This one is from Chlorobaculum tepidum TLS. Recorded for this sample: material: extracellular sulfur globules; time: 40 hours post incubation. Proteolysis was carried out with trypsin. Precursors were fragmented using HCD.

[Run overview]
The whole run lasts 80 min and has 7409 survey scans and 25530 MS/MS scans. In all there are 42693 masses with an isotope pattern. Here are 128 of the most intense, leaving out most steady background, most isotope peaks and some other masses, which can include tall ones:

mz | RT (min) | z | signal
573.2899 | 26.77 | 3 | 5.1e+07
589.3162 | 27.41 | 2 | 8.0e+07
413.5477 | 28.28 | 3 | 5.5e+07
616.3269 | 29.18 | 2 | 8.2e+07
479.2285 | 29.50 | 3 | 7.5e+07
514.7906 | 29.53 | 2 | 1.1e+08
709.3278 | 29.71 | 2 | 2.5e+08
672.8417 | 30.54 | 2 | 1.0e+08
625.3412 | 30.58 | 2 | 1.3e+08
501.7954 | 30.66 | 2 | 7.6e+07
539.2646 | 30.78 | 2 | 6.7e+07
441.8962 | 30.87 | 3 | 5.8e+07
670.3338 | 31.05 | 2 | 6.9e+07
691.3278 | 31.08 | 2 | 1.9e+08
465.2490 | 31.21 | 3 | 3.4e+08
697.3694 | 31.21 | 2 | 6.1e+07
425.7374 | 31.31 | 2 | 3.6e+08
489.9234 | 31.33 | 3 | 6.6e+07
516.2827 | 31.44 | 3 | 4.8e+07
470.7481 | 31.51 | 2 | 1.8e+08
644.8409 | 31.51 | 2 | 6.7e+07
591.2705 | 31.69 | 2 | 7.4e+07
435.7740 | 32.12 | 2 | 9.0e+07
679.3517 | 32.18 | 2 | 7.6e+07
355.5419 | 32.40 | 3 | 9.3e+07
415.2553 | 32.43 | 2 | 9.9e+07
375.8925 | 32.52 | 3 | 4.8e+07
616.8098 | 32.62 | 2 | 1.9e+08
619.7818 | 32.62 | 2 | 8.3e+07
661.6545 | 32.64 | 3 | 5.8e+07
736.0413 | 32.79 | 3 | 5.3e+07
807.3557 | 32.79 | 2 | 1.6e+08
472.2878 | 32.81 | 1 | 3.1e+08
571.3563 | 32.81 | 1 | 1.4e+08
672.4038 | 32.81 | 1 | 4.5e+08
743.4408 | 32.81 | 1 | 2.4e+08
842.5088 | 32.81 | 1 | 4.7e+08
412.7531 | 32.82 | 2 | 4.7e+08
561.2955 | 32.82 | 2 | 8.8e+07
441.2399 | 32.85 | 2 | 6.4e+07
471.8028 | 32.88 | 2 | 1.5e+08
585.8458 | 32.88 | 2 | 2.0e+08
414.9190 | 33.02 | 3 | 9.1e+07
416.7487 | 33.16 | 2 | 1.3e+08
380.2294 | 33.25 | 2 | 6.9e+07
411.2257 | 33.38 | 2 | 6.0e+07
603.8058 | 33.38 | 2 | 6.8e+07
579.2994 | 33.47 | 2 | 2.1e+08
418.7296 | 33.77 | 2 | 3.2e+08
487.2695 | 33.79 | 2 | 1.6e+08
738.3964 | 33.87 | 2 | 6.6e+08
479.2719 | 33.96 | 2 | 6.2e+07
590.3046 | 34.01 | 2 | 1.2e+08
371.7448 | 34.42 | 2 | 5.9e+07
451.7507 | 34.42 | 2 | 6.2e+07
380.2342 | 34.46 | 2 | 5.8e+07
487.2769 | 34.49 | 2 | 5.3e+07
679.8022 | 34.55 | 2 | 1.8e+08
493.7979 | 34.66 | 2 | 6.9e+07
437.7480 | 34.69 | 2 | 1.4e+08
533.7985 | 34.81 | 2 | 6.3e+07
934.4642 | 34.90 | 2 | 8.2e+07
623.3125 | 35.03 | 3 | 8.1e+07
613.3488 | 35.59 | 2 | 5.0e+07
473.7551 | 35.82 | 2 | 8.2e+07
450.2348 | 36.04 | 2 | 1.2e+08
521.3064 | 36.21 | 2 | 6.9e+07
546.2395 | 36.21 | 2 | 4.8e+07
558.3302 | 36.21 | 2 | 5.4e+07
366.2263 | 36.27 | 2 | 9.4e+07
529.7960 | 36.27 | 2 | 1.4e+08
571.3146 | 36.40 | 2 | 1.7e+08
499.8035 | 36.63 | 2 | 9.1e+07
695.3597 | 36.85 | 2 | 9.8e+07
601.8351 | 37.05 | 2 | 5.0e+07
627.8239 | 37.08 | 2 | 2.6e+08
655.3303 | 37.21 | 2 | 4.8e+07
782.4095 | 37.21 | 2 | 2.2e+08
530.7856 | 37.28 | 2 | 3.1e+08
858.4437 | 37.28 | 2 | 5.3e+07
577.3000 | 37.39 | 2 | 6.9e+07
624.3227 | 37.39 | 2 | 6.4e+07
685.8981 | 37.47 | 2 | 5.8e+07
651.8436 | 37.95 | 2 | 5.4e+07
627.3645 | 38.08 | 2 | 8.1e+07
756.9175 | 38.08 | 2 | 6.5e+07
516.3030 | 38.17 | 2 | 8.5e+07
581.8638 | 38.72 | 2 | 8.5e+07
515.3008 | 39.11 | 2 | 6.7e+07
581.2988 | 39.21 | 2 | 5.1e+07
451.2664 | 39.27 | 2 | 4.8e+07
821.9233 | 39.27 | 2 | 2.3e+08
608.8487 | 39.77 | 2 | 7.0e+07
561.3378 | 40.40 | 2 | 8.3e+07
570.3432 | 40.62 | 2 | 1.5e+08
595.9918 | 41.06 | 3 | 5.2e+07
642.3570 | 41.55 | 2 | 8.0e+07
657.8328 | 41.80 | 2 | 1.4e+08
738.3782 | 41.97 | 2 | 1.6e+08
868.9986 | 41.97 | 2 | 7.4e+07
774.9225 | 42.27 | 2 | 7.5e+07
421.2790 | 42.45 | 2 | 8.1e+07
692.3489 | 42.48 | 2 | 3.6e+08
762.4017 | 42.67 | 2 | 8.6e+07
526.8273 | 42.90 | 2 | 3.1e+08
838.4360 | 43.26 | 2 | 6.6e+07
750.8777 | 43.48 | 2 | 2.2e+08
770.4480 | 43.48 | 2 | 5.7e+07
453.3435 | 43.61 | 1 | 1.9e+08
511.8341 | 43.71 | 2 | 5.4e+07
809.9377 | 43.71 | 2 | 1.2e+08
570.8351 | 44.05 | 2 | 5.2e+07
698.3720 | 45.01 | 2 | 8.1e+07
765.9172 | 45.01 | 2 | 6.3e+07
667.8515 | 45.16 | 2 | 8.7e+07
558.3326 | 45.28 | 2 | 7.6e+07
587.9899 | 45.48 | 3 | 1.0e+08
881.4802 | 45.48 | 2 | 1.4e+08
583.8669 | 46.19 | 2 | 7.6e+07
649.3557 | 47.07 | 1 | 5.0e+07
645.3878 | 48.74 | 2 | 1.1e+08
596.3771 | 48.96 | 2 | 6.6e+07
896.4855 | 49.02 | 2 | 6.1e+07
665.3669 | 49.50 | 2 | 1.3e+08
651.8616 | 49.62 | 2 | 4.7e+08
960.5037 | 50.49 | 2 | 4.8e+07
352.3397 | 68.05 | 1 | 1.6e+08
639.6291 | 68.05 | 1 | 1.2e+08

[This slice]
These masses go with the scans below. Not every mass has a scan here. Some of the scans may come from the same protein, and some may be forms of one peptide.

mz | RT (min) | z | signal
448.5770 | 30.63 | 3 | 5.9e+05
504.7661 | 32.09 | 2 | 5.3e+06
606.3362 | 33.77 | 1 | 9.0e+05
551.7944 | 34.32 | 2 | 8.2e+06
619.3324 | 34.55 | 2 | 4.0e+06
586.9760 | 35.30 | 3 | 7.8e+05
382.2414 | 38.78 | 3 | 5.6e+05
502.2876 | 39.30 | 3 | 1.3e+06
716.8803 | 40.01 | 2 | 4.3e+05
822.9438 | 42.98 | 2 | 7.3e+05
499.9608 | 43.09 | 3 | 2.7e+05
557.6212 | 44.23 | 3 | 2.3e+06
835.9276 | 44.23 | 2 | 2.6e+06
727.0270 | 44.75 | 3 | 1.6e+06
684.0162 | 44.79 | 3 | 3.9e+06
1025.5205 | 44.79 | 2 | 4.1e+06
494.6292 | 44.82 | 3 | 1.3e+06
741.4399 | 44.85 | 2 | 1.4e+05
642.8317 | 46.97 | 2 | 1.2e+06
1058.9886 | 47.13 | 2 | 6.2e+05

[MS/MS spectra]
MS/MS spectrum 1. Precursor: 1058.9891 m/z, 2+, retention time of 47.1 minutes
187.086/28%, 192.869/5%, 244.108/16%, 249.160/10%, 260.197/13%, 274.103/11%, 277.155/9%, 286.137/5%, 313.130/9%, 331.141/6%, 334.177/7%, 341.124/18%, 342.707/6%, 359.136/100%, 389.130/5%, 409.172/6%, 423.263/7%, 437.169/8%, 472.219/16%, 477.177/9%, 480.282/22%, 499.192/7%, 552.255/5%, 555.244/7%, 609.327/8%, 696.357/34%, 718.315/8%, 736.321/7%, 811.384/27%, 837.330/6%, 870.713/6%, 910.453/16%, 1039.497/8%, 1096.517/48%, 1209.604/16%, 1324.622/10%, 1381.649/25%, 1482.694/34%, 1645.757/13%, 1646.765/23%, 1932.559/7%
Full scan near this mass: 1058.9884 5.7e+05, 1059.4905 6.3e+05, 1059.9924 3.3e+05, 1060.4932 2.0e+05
Annotated peaks: 244.108 GW internal, 249.160 LY-CO internal, 260.197 y2, 274.103 TGD internal, 277.155 LY internal, 331.141 a3, 334.177 GYL internal, 341.124 b3-H2O, 359.136 b3, 389.130 DSEG internal, 423.263 y3, 437.169 YTGD internal, 472.219 b4, 480.282 y4, 609.327 y5, 696.357 y6, 718.315 b6-H2O, 811.384 y7, 910.453 y8, 1039.497 y9, 1096.517 y10, 1209.604 y11, 1324.622 y12, 1381.649 y13, 1482.694 y14, 1645.757 y15, 1646.765 y15 M+1
Plausible peptides: {"DGWLYTGDIGEVDSEGYLK": "99%"}

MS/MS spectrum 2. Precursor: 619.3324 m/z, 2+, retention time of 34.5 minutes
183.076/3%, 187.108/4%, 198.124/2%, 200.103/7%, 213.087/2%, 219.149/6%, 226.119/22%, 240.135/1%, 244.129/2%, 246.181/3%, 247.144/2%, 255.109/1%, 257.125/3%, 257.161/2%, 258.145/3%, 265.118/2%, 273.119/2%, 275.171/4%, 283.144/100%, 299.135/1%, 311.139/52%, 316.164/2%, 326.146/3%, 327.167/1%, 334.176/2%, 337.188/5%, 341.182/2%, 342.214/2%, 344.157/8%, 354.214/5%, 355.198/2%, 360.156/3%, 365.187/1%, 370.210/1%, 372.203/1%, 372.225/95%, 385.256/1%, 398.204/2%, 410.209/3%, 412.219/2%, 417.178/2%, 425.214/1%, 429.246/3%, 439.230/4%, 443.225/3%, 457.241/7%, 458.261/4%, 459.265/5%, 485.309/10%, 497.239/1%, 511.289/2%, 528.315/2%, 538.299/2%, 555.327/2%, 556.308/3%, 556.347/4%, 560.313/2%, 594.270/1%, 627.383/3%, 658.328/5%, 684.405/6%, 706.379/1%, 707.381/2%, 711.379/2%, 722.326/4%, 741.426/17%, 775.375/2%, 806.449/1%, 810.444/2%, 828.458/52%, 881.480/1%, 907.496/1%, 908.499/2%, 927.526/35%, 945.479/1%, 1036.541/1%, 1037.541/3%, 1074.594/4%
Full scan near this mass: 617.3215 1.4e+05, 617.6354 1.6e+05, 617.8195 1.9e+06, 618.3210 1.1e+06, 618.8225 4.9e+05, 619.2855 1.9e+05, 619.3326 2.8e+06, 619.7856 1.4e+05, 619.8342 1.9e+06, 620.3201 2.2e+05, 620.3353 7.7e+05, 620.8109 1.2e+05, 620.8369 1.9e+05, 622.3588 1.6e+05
Annotated peaks: 187.108 VS internal, 198.124 PQ-CO internal, 200.103 GAA internal, 219.149 FV-CO internal, 226.119 PQ internal, 244.129 VSG internal, 247.144 FV internal, 257.125 GGAA internal, 257.161 y2-H2O, 258.145 y2-NH3, 273.119 SGGA internal, 275.171 y2, 283.144 a2, 311.139 b2, 316.164 FVS-H2O internal, 334.176 FVS internal, 354.214 y3-H2O, 355.198 y3-NH3, 372.225 y3, 410.209 b3, 485.309 y4, 497.239 b4, 556.347 y5, 627.383 y6, 684.405 y7, 741.426 y8, 810.444 y9-H2O, 828.458 y9, 927.526 y10, 945.479 b10-H2O, 1074.594 y11
Plausible peptides: {"YFVSGGAALPQK": "99%"}

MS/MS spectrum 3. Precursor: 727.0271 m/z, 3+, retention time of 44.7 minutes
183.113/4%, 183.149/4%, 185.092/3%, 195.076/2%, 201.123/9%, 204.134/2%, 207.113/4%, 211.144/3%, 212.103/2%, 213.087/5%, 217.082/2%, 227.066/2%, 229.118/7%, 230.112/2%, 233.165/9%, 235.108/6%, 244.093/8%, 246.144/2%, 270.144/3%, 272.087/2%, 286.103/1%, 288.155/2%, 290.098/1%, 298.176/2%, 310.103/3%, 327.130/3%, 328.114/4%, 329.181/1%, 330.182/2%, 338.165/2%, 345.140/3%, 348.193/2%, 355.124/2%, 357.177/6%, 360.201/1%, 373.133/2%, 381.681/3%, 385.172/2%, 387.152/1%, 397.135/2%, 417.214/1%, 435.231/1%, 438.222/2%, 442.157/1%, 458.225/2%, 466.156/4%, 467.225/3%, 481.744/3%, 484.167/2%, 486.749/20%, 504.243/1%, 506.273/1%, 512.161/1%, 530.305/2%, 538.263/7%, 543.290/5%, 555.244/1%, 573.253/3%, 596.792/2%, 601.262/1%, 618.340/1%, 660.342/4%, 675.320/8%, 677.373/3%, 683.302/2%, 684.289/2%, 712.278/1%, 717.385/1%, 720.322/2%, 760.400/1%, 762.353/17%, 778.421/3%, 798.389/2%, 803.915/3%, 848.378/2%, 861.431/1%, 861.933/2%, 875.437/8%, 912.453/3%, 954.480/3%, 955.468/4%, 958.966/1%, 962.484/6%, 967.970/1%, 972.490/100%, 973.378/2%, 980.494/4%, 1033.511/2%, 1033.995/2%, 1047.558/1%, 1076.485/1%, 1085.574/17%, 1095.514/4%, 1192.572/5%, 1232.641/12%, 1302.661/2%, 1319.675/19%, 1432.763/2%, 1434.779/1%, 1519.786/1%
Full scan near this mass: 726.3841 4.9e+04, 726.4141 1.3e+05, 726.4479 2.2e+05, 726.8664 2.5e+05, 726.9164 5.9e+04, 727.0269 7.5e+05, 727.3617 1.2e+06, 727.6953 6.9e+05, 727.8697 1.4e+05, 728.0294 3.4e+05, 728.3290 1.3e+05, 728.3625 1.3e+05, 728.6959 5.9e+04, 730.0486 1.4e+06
Annotated peaks: 183.149 LP-CO internal, 201.123 a2, 207.113 SF-CO internal, 211.144 LP internal, 212.103 QT-H2O internal, 217.082 TD internal, 229.118 b2, 230.112 QT internal, 235.108 SF internal, 244.093 DQ internal, 270.144 SSL-H2O internal, 272.087 DSS-H2O internal, 288.155 SSL internal, 290.098 DSS internal, 298.176 PLS internal, 327.130 DQT-H2O internal, 329.181 a3, 330.182 LSF-H2O internal, 338.165 y5++, 345.140 DQT internal, 348.193 LSF internal, 357.177 b3, 381.681 y6++, 438.222 y7++, 458.225 b4, 467.225 y3, 486.749 y8++, 506.273 PLSHA internal, 538.263 y4, 543.290 y9++, 555.244 b5-H2O, 573.253 b5, 660.342 y11++, 675.320 y5, 760.400 y13++, 762.353 y6, 803.915 y14++, 861.431 y15++, 861.933 y15++ M+1, 875.437 y7, 954.480 y8-H2O, 955.468 y8-NH3, 972.490 y8, 1076.485 b10-H2O, 1085.574 y9, 1232.641 y10, 1319.675 y11, 1432.763 y12, 1519.786 y13
Plausible peptides: {"IDQTDSSLSFLPLSHAYER": "99%"}

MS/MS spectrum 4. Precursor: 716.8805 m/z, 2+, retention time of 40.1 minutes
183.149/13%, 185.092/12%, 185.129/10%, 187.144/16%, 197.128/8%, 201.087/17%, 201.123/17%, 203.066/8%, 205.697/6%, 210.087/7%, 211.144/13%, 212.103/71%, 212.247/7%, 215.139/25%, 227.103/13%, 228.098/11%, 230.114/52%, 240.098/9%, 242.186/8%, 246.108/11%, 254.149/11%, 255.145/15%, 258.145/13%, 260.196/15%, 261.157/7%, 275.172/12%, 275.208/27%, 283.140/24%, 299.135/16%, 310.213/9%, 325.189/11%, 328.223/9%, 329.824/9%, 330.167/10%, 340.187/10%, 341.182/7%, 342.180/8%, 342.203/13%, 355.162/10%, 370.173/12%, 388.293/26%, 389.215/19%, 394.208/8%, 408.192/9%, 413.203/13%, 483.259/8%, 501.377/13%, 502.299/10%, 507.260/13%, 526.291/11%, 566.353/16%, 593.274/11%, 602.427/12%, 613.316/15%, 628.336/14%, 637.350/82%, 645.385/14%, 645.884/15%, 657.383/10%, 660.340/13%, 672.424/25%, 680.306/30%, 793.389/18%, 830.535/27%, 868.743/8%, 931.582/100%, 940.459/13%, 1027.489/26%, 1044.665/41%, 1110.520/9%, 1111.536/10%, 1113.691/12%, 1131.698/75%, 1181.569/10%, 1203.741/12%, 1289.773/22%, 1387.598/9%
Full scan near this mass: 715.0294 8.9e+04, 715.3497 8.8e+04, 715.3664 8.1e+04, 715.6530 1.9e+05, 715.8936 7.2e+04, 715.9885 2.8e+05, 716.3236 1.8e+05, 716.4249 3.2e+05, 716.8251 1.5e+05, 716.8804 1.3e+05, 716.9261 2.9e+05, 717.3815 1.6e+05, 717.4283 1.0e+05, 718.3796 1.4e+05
Annotated peaks: 183.149 a2, 211.144 b2, 261.157 y2, 340.187 b3, 408.192 y3, 507.260 y4, 660.340 y11++
Plausible peptides: {"LPELNM[Oxidation]VIVM[Oxidation]NK": "90%"}

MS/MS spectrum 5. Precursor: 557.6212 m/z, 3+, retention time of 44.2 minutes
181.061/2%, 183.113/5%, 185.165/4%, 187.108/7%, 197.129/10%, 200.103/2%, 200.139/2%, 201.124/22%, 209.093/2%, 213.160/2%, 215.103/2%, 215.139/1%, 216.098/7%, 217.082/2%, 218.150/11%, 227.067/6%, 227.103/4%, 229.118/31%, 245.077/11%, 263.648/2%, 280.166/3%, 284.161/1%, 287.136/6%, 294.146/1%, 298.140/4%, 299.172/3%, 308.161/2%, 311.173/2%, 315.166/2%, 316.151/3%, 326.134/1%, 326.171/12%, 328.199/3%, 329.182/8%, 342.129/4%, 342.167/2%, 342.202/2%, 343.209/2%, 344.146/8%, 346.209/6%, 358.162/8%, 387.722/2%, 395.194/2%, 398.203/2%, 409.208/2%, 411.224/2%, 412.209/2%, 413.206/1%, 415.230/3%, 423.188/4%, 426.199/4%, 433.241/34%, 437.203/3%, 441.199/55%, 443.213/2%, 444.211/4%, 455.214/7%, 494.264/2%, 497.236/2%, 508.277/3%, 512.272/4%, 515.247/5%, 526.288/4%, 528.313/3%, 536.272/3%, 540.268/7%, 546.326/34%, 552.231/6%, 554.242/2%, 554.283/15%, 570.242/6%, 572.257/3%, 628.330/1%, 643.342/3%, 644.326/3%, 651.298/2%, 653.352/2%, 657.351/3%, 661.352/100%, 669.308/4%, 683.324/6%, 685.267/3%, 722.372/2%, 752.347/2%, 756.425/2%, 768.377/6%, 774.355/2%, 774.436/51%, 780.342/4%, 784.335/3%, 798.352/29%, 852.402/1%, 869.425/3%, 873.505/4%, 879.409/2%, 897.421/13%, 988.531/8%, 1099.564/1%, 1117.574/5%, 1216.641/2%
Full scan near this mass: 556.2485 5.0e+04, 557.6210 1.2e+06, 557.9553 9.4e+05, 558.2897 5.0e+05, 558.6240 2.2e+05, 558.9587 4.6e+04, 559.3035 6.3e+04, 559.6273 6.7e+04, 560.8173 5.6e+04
Annotated peaks: 185.165 VI-CO internal, 187.108 DV-CO internal, 197.129 PV internal, 200.103 QA internal, 200.139 y2-H2O, 201.124 a2, 209.093 EP-H2O internal, 213.160 VI internal, 215.103 DV internal, 216.098 SQ internal, 217.082 DE-CO internal, 218.150 y2, 227.067 DE-H2O internal, 227.103 EP internal, 229.118 b2, 245.077 DE internal, 287.136 SQA internal, 298.140 DLS-H2O internal, 308.161 EPV-H2O internal, 316.151 DLS internal, 326.134 VED-H2O internal, 326.171 EPV internal, 328.199 y3-H2O, 329.182 y3-NH3, 342.129 DEP internal, 342.202 IDL internal, 344.146 VED internal, 346.209 y3, 358.162 b3, 387.722 y7++, 415.230 y4-H2O, 433.241 y4, 437.203 b4-H2O, 441.199 DEPV internal, 443.213 VEDV internal, 444.211 DLSQ internal, 455.214 b4, 526.288 a5, 528.313 y5-H2O, 536.272 b5-H2O, 540.268 PVEDV internal, 546.326 y5, 554.283 b5, 643.342 y6-H2O, 644.326 y6-NH3, 653.352 PVEDVI internal, 657.351 y12++, 661.352 y6, 683.324 b6, 756.425 y7-H2O, 774.436 y7, 780.342 b7-H2O, 798.352 b7, 869.425 a8, 873.505 y8, 879.409 b8-H2O, 897.421 b8, 988.531 y9, 1099.564 y10-H2O, 1117.574 y10, 1216.641 y11
Plausible peptides: {"LDEPVEDVIDLSQAK": "99%"}

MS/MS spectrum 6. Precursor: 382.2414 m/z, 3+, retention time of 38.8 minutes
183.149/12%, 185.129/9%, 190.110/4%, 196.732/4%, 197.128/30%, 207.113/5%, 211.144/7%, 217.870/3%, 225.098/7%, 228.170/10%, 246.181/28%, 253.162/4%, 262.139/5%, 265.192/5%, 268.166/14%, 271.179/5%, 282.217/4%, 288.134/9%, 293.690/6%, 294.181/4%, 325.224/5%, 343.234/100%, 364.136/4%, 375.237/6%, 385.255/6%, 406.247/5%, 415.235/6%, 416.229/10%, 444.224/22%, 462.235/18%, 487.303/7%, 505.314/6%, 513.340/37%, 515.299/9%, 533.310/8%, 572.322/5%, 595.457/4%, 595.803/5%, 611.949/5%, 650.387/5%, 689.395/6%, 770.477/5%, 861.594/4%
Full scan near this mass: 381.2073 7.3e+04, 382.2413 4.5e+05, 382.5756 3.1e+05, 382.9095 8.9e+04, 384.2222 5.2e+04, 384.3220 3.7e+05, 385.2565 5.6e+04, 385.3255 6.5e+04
Annotated peaks: 197.128 PV internal, 211.144 b2-NH3, 228.170 b2, 246.181 y2, 268.166 GLP internal, 325.224 y3-H2O, 343.234 y3, 375.237 b3, 415.235 b4-NH3, 505.314 a5, 513.340 y5, 515.299 b5-H2O, 533.310 b5, 689.395 b7, 770.477 y8
Plausible peptides: {"VKFGTVGLPVK": "99%"}

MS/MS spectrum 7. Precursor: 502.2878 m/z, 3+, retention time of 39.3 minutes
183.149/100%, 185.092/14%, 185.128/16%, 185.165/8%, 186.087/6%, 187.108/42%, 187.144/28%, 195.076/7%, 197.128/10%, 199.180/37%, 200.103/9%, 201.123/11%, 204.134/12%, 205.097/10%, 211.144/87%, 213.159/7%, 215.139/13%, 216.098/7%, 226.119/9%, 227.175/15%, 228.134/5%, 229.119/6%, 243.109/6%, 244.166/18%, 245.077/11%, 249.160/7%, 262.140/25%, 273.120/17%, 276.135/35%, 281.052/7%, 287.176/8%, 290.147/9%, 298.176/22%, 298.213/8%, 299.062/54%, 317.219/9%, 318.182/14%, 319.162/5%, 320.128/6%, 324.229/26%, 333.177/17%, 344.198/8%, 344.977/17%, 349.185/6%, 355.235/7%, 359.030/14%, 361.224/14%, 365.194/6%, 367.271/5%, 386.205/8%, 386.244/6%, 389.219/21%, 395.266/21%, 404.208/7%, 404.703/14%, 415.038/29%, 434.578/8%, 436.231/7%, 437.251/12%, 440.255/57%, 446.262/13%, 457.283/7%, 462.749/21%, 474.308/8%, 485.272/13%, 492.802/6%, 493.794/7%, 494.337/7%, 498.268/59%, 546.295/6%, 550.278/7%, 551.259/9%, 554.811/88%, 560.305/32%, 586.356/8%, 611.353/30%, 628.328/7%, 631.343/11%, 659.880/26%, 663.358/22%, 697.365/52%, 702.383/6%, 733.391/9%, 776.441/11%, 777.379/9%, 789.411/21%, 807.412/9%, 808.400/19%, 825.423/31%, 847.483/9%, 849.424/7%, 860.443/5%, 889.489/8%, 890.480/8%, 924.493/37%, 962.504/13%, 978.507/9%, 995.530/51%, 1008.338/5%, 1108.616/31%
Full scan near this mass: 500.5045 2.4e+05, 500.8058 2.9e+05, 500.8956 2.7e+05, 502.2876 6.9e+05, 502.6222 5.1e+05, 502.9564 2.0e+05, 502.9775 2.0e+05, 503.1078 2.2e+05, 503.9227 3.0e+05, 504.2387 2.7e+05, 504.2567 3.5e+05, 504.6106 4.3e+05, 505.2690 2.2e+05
Annotated peaks: 187.108 b2, 262.140 y2, 298.176 SPL internal, 298.213 LLA internal, 324.229 PLL internal, 333.177 y3, 349.185 y6++, 365.194 VQH internal, 395.266 PLLA internal, 404.208 y7-H2O++, 404.703 y7-NH3++, 436.231 AVQH internal, 440.255 y12+++, 446.262 y4, 462.749 y8++, 494.337 PLLAV internal, 498.268 y9++, 546.295 y10-NH3++, 554.811 y10++, 560.305 y5, 611.353 y11++, 659.880 y12++, 697.365 y6, 807.412 y7-H2O, 808.400 y7-NH3, 825.423 y7, 924.493 y8, 978.507 y9-NH3, 995.530 y9, 1108.616 y10
Plausible peptides: {"VSPLLAVQHNLADK": "99%"}

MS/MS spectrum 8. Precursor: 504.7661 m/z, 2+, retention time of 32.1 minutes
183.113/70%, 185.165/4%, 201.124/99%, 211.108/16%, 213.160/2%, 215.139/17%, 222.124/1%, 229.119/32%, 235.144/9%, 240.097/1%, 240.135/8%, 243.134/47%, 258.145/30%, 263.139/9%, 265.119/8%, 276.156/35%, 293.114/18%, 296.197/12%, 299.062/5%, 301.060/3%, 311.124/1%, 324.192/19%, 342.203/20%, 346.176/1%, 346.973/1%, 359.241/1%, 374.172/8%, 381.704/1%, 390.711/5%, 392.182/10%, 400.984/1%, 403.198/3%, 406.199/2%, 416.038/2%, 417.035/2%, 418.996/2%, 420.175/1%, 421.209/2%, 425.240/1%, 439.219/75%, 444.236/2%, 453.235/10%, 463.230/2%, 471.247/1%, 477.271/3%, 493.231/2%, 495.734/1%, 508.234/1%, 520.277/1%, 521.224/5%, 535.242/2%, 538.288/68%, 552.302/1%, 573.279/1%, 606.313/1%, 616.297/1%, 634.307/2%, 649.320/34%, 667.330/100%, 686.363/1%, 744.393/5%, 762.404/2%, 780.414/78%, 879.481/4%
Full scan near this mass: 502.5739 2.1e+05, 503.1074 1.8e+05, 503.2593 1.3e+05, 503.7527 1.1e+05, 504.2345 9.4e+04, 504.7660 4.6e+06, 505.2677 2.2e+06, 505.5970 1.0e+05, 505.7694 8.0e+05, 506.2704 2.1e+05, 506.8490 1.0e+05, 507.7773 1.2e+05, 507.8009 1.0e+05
Annotated peaks: 185.165 VI-CO internal, 201.124 a2, 211.108 b2-H2O, 213.160 VI internal, 215.139 IE-CO internal, 229.119 b2, 235.144 VY-CO internal, 243.134 IE internal, 258.145 y2-H2O, 263.139 VY internal, 265.119 YE-CO internal, 276.156 y2, 293.114 YE internal, 324.192 b3-H2O, 342.203 b3, 374.172 EVY-H2O internal, 381.704 y6-H2O++, 390.711 y6++, 392.182 EVY internal, 421.209 y3-H2O, 439.219 y3, 453.235 b4-H2O, 471.247 b4, 520.277 y4-H2O, 521.224 EVYE internal, 538.288 y4, 552.302 b5-H2O, 649.320 y5-H2O, 667.330 y5, 762.404 y6-H2O, 780.414 y6, 879.481 y7
Plausible peptides: {"EVIEVYEK": "99%"}

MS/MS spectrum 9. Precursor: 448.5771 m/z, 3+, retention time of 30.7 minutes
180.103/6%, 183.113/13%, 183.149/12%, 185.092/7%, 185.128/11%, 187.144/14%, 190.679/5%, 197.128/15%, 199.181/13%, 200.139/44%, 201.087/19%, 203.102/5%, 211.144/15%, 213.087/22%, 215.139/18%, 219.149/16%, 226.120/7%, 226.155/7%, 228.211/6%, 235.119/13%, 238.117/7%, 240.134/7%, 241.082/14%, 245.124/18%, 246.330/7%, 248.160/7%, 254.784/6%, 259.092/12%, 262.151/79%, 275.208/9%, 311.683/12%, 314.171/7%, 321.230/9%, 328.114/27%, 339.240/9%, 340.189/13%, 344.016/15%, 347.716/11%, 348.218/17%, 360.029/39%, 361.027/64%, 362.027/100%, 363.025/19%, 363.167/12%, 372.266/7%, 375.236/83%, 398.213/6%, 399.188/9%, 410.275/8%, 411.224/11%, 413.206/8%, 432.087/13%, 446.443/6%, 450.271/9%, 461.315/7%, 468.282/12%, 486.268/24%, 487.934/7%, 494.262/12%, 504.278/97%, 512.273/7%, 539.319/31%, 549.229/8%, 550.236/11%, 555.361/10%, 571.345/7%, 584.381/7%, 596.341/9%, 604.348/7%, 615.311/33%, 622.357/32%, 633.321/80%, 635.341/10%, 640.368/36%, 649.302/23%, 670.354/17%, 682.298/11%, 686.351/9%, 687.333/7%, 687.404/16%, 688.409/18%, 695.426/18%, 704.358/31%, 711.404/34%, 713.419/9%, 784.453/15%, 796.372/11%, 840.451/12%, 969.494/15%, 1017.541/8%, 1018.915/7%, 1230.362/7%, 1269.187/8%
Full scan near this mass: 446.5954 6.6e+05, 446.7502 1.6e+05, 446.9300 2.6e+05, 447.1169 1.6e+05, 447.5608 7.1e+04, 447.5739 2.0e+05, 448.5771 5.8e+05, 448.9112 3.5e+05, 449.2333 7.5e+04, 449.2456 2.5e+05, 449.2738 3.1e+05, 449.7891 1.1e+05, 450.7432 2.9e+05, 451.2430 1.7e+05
Annotated peaks: 183.149 PL-CO internal, 201.087 EA internal, 211.144 PL internal, 226.155 b2, 241.082 EE-H2O internal, 245.124 y2-NH3, 259.092 EE internal, 262.151 y2, 311.683 b6-H2O++, 321.230 b3-H2O, 339.240 b3, 340.189 PLE internal, 375.236 y3, 450.271 b4-H2O, 468.282 b4, 486.268 y4-H2O, 504.278 y4, 512.273 PLEAT internal, 539.319 b5, 615.311 y5-H2O, 622.357 b6-H2O, 633.321 y5, 640.368 b6, 686.351 y6-H2O, 687.333 y6-NH3, 704.358 y6, 711.404 b7, 840.451 b8, 969.494 b9
Plausible peptides: {"KPLEATAEEISR": "99%"}
Further peaks fit a co-eluting peptide: IAEPVAAVK (2+), giving 185.128 b2, 314.171 b3, 411.224 b4, 584.381 y6, 713.419 y7, 784.453 y8

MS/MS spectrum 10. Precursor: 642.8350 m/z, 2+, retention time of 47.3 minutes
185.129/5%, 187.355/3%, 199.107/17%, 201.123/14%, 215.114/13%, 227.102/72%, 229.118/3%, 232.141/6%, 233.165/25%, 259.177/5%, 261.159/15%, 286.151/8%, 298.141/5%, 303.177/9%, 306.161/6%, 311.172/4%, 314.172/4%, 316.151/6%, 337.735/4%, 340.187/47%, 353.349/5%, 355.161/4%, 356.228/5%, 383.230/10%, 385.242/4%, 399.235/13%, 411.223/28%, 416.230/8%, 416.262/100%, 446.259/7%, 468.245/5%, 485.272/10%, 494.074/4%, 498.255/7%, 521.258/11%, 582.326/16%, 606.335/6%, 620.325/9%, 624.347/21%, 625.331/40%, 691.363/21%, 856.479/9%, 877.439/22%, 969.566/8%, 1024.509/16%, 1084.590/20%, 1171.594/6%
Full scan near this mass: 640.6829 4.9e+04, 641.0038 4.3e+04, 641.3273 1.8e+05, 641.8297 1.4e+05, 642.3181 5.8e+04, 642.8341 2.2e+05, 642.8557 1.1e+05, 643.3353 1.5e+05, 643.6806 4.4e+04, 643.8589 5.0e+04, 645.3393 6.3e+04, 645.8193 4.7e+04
Annotated peaks: 233.165 a2, 261.159 b2, 316.151 y3-NH3, 521.258 y5, 620.325 y6, 691.363 y7, 877.439 y8, 1024.509 y9, 1171.594 y10
Plausible peptides: {"IFFWAVSTGEK": "99%"}

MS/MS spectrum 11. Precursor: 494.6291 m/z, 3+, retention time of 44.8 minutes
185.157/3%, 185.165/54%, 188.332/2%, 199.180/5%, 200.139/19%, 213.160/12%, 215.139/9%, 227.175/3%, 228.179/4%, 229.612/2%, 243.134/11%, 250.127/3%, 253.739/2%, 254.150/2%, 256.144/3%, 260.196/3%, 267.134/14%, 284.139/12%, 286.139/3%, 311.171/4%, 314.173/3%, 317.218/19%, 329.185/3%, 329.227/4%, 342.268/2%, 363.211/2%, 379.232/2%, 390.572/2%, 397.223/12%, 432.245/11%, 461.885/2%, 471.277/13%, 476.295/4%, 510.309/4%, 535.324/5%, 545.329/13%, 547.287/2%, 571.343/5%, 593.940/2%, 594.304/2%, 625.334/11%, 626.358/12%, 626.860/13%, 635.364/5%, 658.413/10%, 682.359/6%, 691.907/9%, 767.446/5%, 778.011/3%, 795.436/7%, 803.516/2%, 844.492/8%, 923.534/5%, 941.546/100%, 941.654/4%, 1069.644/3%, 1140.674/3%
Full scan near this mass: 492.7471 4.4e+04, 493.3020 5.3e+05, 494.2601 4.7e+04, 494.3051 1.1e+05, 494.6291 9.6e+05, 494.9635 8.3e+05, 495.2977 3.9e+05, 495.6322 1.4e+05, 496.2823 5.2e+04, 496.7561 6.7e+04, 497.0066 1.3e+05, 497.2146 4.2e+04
Annotated peaks: 185.165 a2, 199.180 LL-CO internal, 200.139 AK internal, 213.160 b2, 215.139 LE-CO internal, 227.175 LL internal, 243.134 LE internal, 256.144 PW-CO internal, 260.196 y2, 284.139 PW internal, 286.139 LDG internal, 311.171 EAK-H2O internal, 314.173 LEA internal, 317.218 y3, 329.185 EAK internal, 397.223 PWL internal, 432.245 y4, 471.277 y8++, 510.309 PWLL internal, 535.324 y9++, 545.329 y5, 625.334 PWLLD internal, 626.358 y11-H2O++, 626.860 y11-H2O++ M+1, 635.364 y11++, 658.413 y6, 682.359 PWLLDG internal, 691.907 y12++, 844.492 y7, 923.534 y8-H2O, 941.546 y8, 1069.644 y9, 1140.674 y10
Plausible peptides: {"VLEAKPWLLDGIK": "99%"}

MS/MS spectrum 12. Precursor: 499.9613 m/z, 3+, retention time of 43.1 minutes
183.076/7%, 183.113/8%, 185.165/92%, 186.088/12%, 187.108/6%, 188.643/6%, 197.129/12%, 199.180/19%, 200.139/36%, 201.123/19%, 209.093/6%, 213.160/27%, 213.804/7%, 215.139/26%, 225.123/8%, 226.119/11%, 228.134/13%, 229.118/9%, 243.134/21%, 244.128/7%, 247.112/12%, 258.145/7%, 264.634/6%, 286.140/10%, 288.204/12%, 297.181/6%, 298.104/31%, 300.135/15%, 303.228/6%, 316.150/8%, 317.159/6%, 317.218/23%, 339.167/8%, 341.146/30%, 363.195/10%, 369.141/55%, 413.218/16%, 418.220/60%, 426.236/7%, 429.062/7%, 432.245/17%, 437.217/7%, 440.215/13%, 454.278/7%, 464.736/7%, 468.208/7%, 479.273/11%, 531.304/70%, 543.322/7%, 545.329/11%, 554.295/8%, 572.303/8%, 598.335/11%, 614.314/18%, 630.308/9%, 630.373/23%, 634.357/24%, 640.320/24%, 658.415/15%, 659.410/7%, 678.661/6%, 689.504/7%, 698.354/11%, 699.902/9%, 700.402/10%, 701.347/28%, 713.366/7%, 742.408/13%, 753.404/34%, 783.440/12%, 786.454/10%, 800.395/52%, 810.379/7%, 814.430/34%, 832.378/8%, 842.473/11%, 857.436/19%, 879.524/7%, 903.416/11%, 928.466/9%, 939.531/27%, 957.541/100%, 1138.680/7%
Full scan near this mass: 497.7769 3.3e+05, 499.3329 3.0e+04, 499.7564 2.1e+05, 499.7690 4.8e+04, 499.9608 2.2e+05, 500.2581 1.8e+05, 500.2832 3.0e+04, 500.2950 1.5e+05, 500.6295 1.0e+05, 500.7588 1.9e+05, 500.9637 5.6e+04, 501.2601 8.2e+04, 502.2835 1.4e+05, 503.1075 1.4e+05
Against scan 11, the neutral mass is about 16.00 Da heavier. The peaks in common include that scan's b2, y3, y4, y5 and y6. Moved by the same mass, divided by the ion's charge: scan 11's y8 to 957.541, y8++ to 479.273, y9++ to 543.322, y12++ to 699.902.
Annotated peaks: 185.165 a2, 213.160 b2, 286.140 LDG internal, 317.218 y3, 413.218 PW[Oxidation]L internal, 426.236 EAKP internal, 432.245 y4, 479.273 y8++, 543.322 y9++, 545.329 y5, 634.357 y11-H2O++, 658.415 y6, 698.354 PW[Oxidation]LLDG internal, 699.902 y12++, 700.402 y12++ M+1, 842.473 y7-H2O, 939.531 y8-H2O, 957.541 y8
Plausible peptides: {"VLEAKPW[Oxidation]LLDGIK": "70%", "VLEAKP[Oxidation]WLLDGIK": "5%", "none of these": "25%"}
The peaks do not settle the modification site.

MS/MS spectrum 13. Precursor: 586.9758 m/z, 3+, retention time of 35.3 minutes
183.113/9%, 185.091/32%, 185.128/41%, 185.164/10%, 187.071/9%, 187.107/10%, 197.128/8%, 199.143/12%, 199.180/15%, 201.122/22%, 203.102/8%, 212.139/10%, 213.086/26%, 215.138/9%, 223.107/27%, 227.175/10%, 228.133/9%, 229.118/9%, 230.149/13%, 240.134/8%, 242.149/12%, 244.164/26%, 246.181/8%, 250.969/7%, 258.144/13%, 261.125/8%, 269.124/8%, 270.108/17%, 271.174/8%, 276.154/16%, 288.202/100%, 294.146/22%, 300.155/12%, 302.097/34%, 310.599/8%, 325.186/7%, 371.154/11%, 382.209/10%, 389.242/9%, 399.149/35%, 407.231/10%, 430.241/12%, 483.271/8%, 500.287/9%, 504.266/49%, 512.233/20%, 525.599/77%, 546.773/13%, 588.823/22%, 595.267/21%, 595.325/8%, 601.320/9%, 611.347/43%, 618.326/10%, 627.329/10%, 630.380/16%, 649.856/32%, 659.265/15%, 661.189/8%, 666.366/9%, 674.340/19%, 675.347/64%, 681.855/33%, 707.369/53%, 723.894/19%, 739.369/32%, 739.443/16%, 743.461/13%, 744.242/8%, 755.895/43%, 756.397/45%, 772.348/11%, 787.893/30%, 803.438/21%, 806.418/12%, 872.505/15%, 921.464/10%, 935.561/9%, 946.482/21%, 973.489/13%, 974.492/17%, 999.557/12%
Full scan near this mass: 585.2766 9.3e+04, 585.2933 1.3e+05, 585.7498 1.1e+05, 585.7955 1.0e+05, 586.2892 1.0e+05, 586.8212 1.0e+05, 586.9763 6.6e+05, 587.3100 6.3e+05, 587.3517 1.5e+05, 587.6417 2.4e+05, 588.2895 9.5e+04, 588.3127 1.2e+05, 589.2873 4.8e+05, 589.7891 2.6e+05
Annotated peaks: 185.128 b2, 230.149 y2-CH4SO, 294.146 y2, 407.231 y3, 525.599 y14+++, 588.823 y10++, 611.347 y6-CH4SO, 618.326 y5, 649.856 y12-CH4SO++, 675.347 y6, 681.855 y12++, 707.369 y13-CH4SO++, 739.369 y13++, 739.443 y7-CH4SO, 755.895 y14-CH4SO++, 756.397 y14-CH4SO++ M+1, 787.893 y14++, 803.438 y7, 999.557 y9-CH4SO
Plausible peptides: {"IAPDGEIM[Oxidation]LKGPNIM[Oxidation]K": "99%"}

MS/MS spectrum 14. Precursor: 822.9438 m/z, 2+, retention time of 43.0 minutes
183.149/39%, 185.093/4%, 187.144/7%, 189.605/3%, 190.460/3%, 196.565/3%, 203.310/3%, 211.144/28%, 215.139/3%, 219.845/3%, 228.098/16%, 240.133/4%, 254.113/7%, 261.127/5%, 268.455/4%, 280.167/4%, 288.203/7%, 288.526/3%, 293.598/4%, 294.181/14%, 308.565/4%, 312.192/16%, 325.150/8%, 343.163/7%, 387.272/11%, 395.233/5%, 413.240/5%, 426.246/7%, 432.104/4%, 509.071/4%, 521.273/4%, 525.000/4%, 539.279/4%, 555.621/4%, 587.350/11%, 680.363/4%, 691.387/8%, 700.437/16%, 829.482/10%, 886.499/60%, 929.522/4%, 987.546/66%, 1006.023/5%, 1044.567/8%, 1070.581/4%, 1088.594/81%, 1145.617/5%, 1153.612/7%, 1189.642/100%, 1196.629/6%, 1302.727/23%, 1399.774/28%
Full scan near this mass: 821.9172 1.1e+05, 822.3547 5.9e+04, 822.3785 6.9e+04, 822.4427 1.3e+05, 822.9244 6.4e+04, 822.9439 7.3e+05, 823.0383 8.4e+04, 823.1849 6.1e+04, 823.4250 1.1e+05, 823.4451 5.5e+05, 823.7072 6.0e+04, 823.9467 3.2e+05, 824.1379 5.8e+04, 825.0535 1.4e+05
Annotated peaks: 183.149 PL-CO internal, 187.144 LT-CO internal, 211.144 PL internal, 215.139 LT internal, 228.098 b3-H2O, 288.203 y2, 294.181 PLT-H2O internal, 312.192 PLT internal, 325.150 b4-H2O, 343.163 b4, 387.272 y3, 413.240 PLTT internal, 539.279 b6-H2O, 587.350 y5, 691.387 y13-H2O++, 700.437 y6, 829.482 y7, 886.499 y8, 987.546 y9, 1070.581 y10-H2O, 1088.594 y10, 1189.642 y11, 1302.727 y12, 1399.774 y13
Plausible peptides: {"SSAPLTTTGELAEVIR": "99%"}

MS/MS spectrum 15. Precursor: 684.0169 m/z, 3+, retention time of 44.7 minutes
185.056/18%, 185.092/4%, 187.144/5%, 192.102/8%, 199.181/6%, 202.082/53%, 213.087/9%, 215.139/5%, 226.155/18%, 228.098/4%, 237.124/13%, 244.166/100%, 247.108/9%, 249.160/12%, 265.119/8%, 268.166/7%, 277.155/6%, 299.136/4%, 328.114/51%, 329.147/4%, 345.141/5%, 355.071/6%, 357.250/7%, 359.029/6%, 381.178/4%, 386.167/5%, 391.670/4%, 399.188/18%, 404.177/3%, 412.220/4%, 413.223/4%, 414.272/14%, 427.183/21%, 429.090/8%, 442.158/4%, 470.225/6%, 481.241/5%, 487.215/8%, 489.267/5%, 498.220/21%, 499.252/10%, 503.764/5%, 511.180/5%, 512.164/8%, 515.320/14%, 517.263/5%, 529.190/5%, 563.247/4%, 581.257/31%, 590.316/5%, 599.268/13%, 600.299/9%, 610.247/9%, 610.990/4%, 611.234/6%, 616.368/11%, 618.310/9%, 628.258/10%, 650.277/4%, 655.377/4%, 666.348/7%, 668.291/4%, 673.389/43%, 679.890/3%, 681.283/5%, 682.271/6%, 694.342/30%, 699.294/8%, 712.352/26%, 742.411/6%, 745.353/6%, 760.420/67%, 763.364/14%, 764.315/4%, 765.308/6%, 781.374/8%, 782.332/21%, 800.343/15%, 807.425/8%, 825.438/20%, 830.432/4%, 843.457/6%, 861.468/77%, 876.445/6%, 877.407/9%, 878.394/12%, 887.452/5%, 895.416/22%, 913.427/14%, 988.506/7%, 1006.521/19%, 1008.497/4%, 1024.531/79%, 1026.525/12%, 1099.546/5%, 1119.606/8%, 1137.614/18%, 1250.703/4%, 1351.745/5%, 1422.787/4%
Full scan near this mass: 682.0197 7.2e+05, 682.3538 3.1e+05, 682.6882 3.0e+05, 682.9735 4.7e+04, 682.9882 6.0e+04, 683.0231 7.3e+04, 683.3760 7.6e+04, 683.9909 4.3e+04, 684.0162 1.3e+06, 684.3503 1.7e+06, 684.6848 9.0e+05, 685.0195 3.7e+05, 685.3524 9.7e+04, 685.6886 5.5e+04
Annotated peaks: 185.056 b2-NH3, 185.092 PD-CO internal, 187.144 TL-CO internal, 202.082 b2, 213.087 PD internal, 215.139 TL internal, 226.155 y2-H2O, 237.124 YT-CO internal, 244.166 y2, 247.108 YT-H2O internal, 249.160 y5-H2O++, 265.119 YT internal, 268.166 GLP internal, 277.155 IY internal, 299.136 b3, 328.114 PDD internal, 357.250 y3, 414.272 y4, 427.183 PDDV internal, 442.158 NPDD internal, 498.220 PDDVA internal, 503.764 y10-H2O++, 511.180 b5-H2O, 512.164 b5-NH3, 515.320 y5, 529.190 b5, 599.268 PDDVAT internal, 610.247 b6-H2O, 611.234 b6-NH3, 616.368 y6, 628.258 b6, 655.377 y7-H2O, 673.389 y7, 681.283 b7-H2O, 682.271 b7-NH3, 699.294 b7, 742.411 y8-H2O, 760.420 y8, 782.332 b8-H2O, 800.343 b8, 843.457 y9-H2O, 861.468 y9, 895.416 b9-H2O, 913.427 b9, 1006.521 y10-H2O, 1008.497 b10-H2O, 1024.531 y10, 1119.606 y11-H2O, 1137.614 y11, 1250.703 y12, 1351.745 y13, 1422.787 y14
Plausible peptides: {"SNPDDVATLIYTSGTTGLPK": "99%"}

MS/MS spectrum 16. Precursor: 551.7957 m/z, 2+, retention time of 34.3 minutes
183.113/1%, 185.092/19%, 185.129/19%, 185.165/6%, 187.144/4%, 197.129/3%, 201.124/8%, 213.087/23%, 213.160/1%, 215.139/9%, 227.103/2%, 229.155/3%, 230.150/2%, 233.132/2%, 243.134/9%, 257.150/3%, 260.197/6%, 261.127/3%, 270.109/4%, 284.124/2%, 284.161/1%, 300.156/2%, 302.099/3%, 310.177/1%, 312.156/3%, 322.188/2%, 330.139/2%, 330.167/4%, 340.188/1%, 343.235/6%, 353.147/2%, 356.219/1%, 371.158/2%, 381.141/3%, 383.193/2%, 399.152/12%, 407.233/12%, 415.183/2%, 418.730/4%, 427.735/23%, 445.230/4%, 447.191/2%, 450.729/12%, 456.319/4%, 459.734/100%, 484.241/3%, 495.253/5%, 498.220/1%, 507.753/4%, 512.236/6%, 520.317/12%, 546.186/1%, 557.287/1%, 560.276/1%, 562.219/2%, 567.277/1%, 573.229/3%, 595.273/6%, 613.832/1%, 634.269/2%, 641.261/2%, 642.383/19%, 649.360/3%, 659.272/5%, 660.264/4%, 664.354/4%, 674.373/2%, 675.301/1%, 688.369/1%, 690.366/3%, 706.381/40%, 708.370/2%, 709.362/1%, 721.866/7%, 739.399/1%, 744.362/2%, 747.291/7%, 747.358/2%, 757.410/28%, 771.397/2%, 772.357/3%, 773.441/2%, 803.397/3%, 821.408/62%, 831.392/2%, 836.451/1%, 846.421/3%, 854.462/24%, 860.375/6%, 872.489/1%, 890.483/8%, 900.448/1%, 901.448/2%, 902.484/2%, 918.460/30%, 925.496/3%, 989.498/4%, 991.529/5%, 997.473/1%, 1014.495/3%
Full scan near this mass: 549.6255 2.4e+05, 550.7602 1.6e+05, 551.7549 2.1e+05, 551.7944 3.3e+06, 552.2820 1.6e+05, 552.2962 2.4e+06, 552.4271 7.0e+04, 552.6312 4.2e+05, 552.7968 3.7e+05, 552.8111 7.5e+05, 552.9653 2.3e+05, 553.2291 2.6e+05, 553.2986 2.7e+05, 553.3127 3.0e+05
Annotated peaks: 185.092 PD-CO internal, 185.129 b2, 213.087 PD internal, 215.139 EI-CO internal, 233.132 IM[Oxidation]-CO internal, 243.134 EI internal, 260.197 y2, 261.127 IM[Oxidation] internal, 270.109 PDG internal, 284.124 APD internal, 300.156 GEI internal, 302.099 DGE internal, 343.235 y3-CH4SO, 399.152 PDGE internal, 407.233 y3, 415.183 DGEI internal, 427.735 y8-CH4SO++, 447.191 GEIM[Oxidation] internal, 450.729 y8-H2O++, 456.319 y4-CH4SO, 459.734 y8++, 495.253 y9++, 512.236 PDGEI internal, 520.317 y4, 642.383 y6-CH4SO, 649.360 y5, 659.272 PDGEIM[Oxidation] internal, 688.369 y6-H2O, 706.381 y6, 757.410 y7-CH4SO, 803.397 y7-H2O, 821.408 y7, 854.462 y8-CH4SO, 900.448 y8-H2O, 918.460 y8, 925.496 y9-CH4SO, 989.498 y9
Plausible peptides: {"IAPDGEIM[Oxidation]LK": "99%"}

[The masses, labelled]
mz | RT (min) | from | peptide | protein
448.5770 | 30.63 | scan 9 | KPLEATAEEISR | rsmH
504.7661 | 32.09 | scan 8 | EVIEVYEK | Long-chain-fatty-acid--CoA ligase, putative (Q8KD98)
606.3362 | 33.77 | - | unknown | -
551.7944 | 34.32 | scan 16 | IAPDGEIM[Oxidation]LK | Long-chain-fatty-acid--CoA ligase, putative (Q8KD98)
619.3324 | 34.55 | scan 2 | YFVSGGAALPQK | Long-chain-fatty-acid--CoA ligase, putative (Q8KD98)
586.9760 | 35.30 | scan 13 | IAPDGEIM[Oxidation]LKGPNIM[Oxidation]K | Long-chain-fatty-acid--CoA ligase, putative (Q8KD98)
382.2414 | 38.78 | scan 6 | VKFGTVGLPVK | Long-chain-fatty-acid--CoA ligase, putative (Q8KD98)
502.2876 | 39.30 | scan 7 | VSPLLAVQHNLADK | Long-chain-fatty-acid--CoA ligase, putative (Q8KD98)
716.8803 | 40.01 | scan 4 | LPELNM[Oxidation]VIVM[Oxidation]NK | Long-chain-fatty-acid--CoA ligase, putative (Q8KD98)
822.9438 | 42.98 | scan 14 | SSAPLTTTGELAEVIR | rsmH
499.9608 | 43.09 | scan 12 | VLEAKPW[Oxidation]LLDGIK (uncertain) | Long-chain-fatty-acid--CoA ligase, putative (Q8KD98), if the peptide is right
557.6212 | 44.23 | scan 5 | LDEPVEDVIDLSQAK | Long-chain-fatty-acid--CoA ligase, putative (Q8KD98)
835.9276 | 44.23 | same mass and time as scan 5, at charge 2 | LDEPVEDVIDLSQAK | Long-chain-fatty-acid--CoA ligase, putative (Q8KD98)
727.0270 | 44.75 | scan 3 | IDQTDSSLSFLPLSHAYER | Long-chain-fatty-acid--CoA ligase, putative (Q8KD98)
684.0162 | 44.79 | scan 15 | SNPDDVATLIYTSGTTGLPK | Long-chain-fatty-acid--CoA ligase, putative (Q8KD98)
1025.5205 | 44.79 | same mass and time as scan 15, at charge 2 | SNPDDVATLIYTSGTTGLPK | Long-chain-fatty-acid--CoA ligase, putative (Q8KD98)
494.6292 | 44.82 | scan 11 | VLEAKPWLLDGIK | Long-chain-fatty-acid--CoA ligase, putative (Q8KD98)
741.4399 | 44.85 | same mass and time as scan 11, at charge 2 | VLEAKPWLLDGIK | Long-chain-fatty-acid--CoA ligase, putative (Q8KD98)
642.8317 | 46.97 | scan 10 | IFFWAVSTGEK | Long-chain-fatty-acid--CoA ligase, putative (Q8KD98)
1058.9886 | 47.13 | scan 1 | DGWLYTGDIGEVDSEGYLK | Long-chain-fatty-acid--CoA ligase, putative (Q8KD98)

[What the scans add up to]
- Scans 1, 2, 3, 4, 5, 6, 7, 8, 10, 11, 13, 15 and 16: 13 peptides of Long-chain-fatty-acid--CoA ligase, putative (CT1156, Q8KD98). These scans cover residues 175-201, 207-239, 261-279, 342-352, 362-375, 391-402, 435-445, 451-466, 481-499 and 577-584 of its 649 residues. Scan 12 may belong here too.
- Scans 9 and 14: 2 peptides of Ribosomal RNA small subunit methyltransferase H (rsmH, Q8KGC6). These scans cover residues 182-197 and 292-303 of its 318 residues.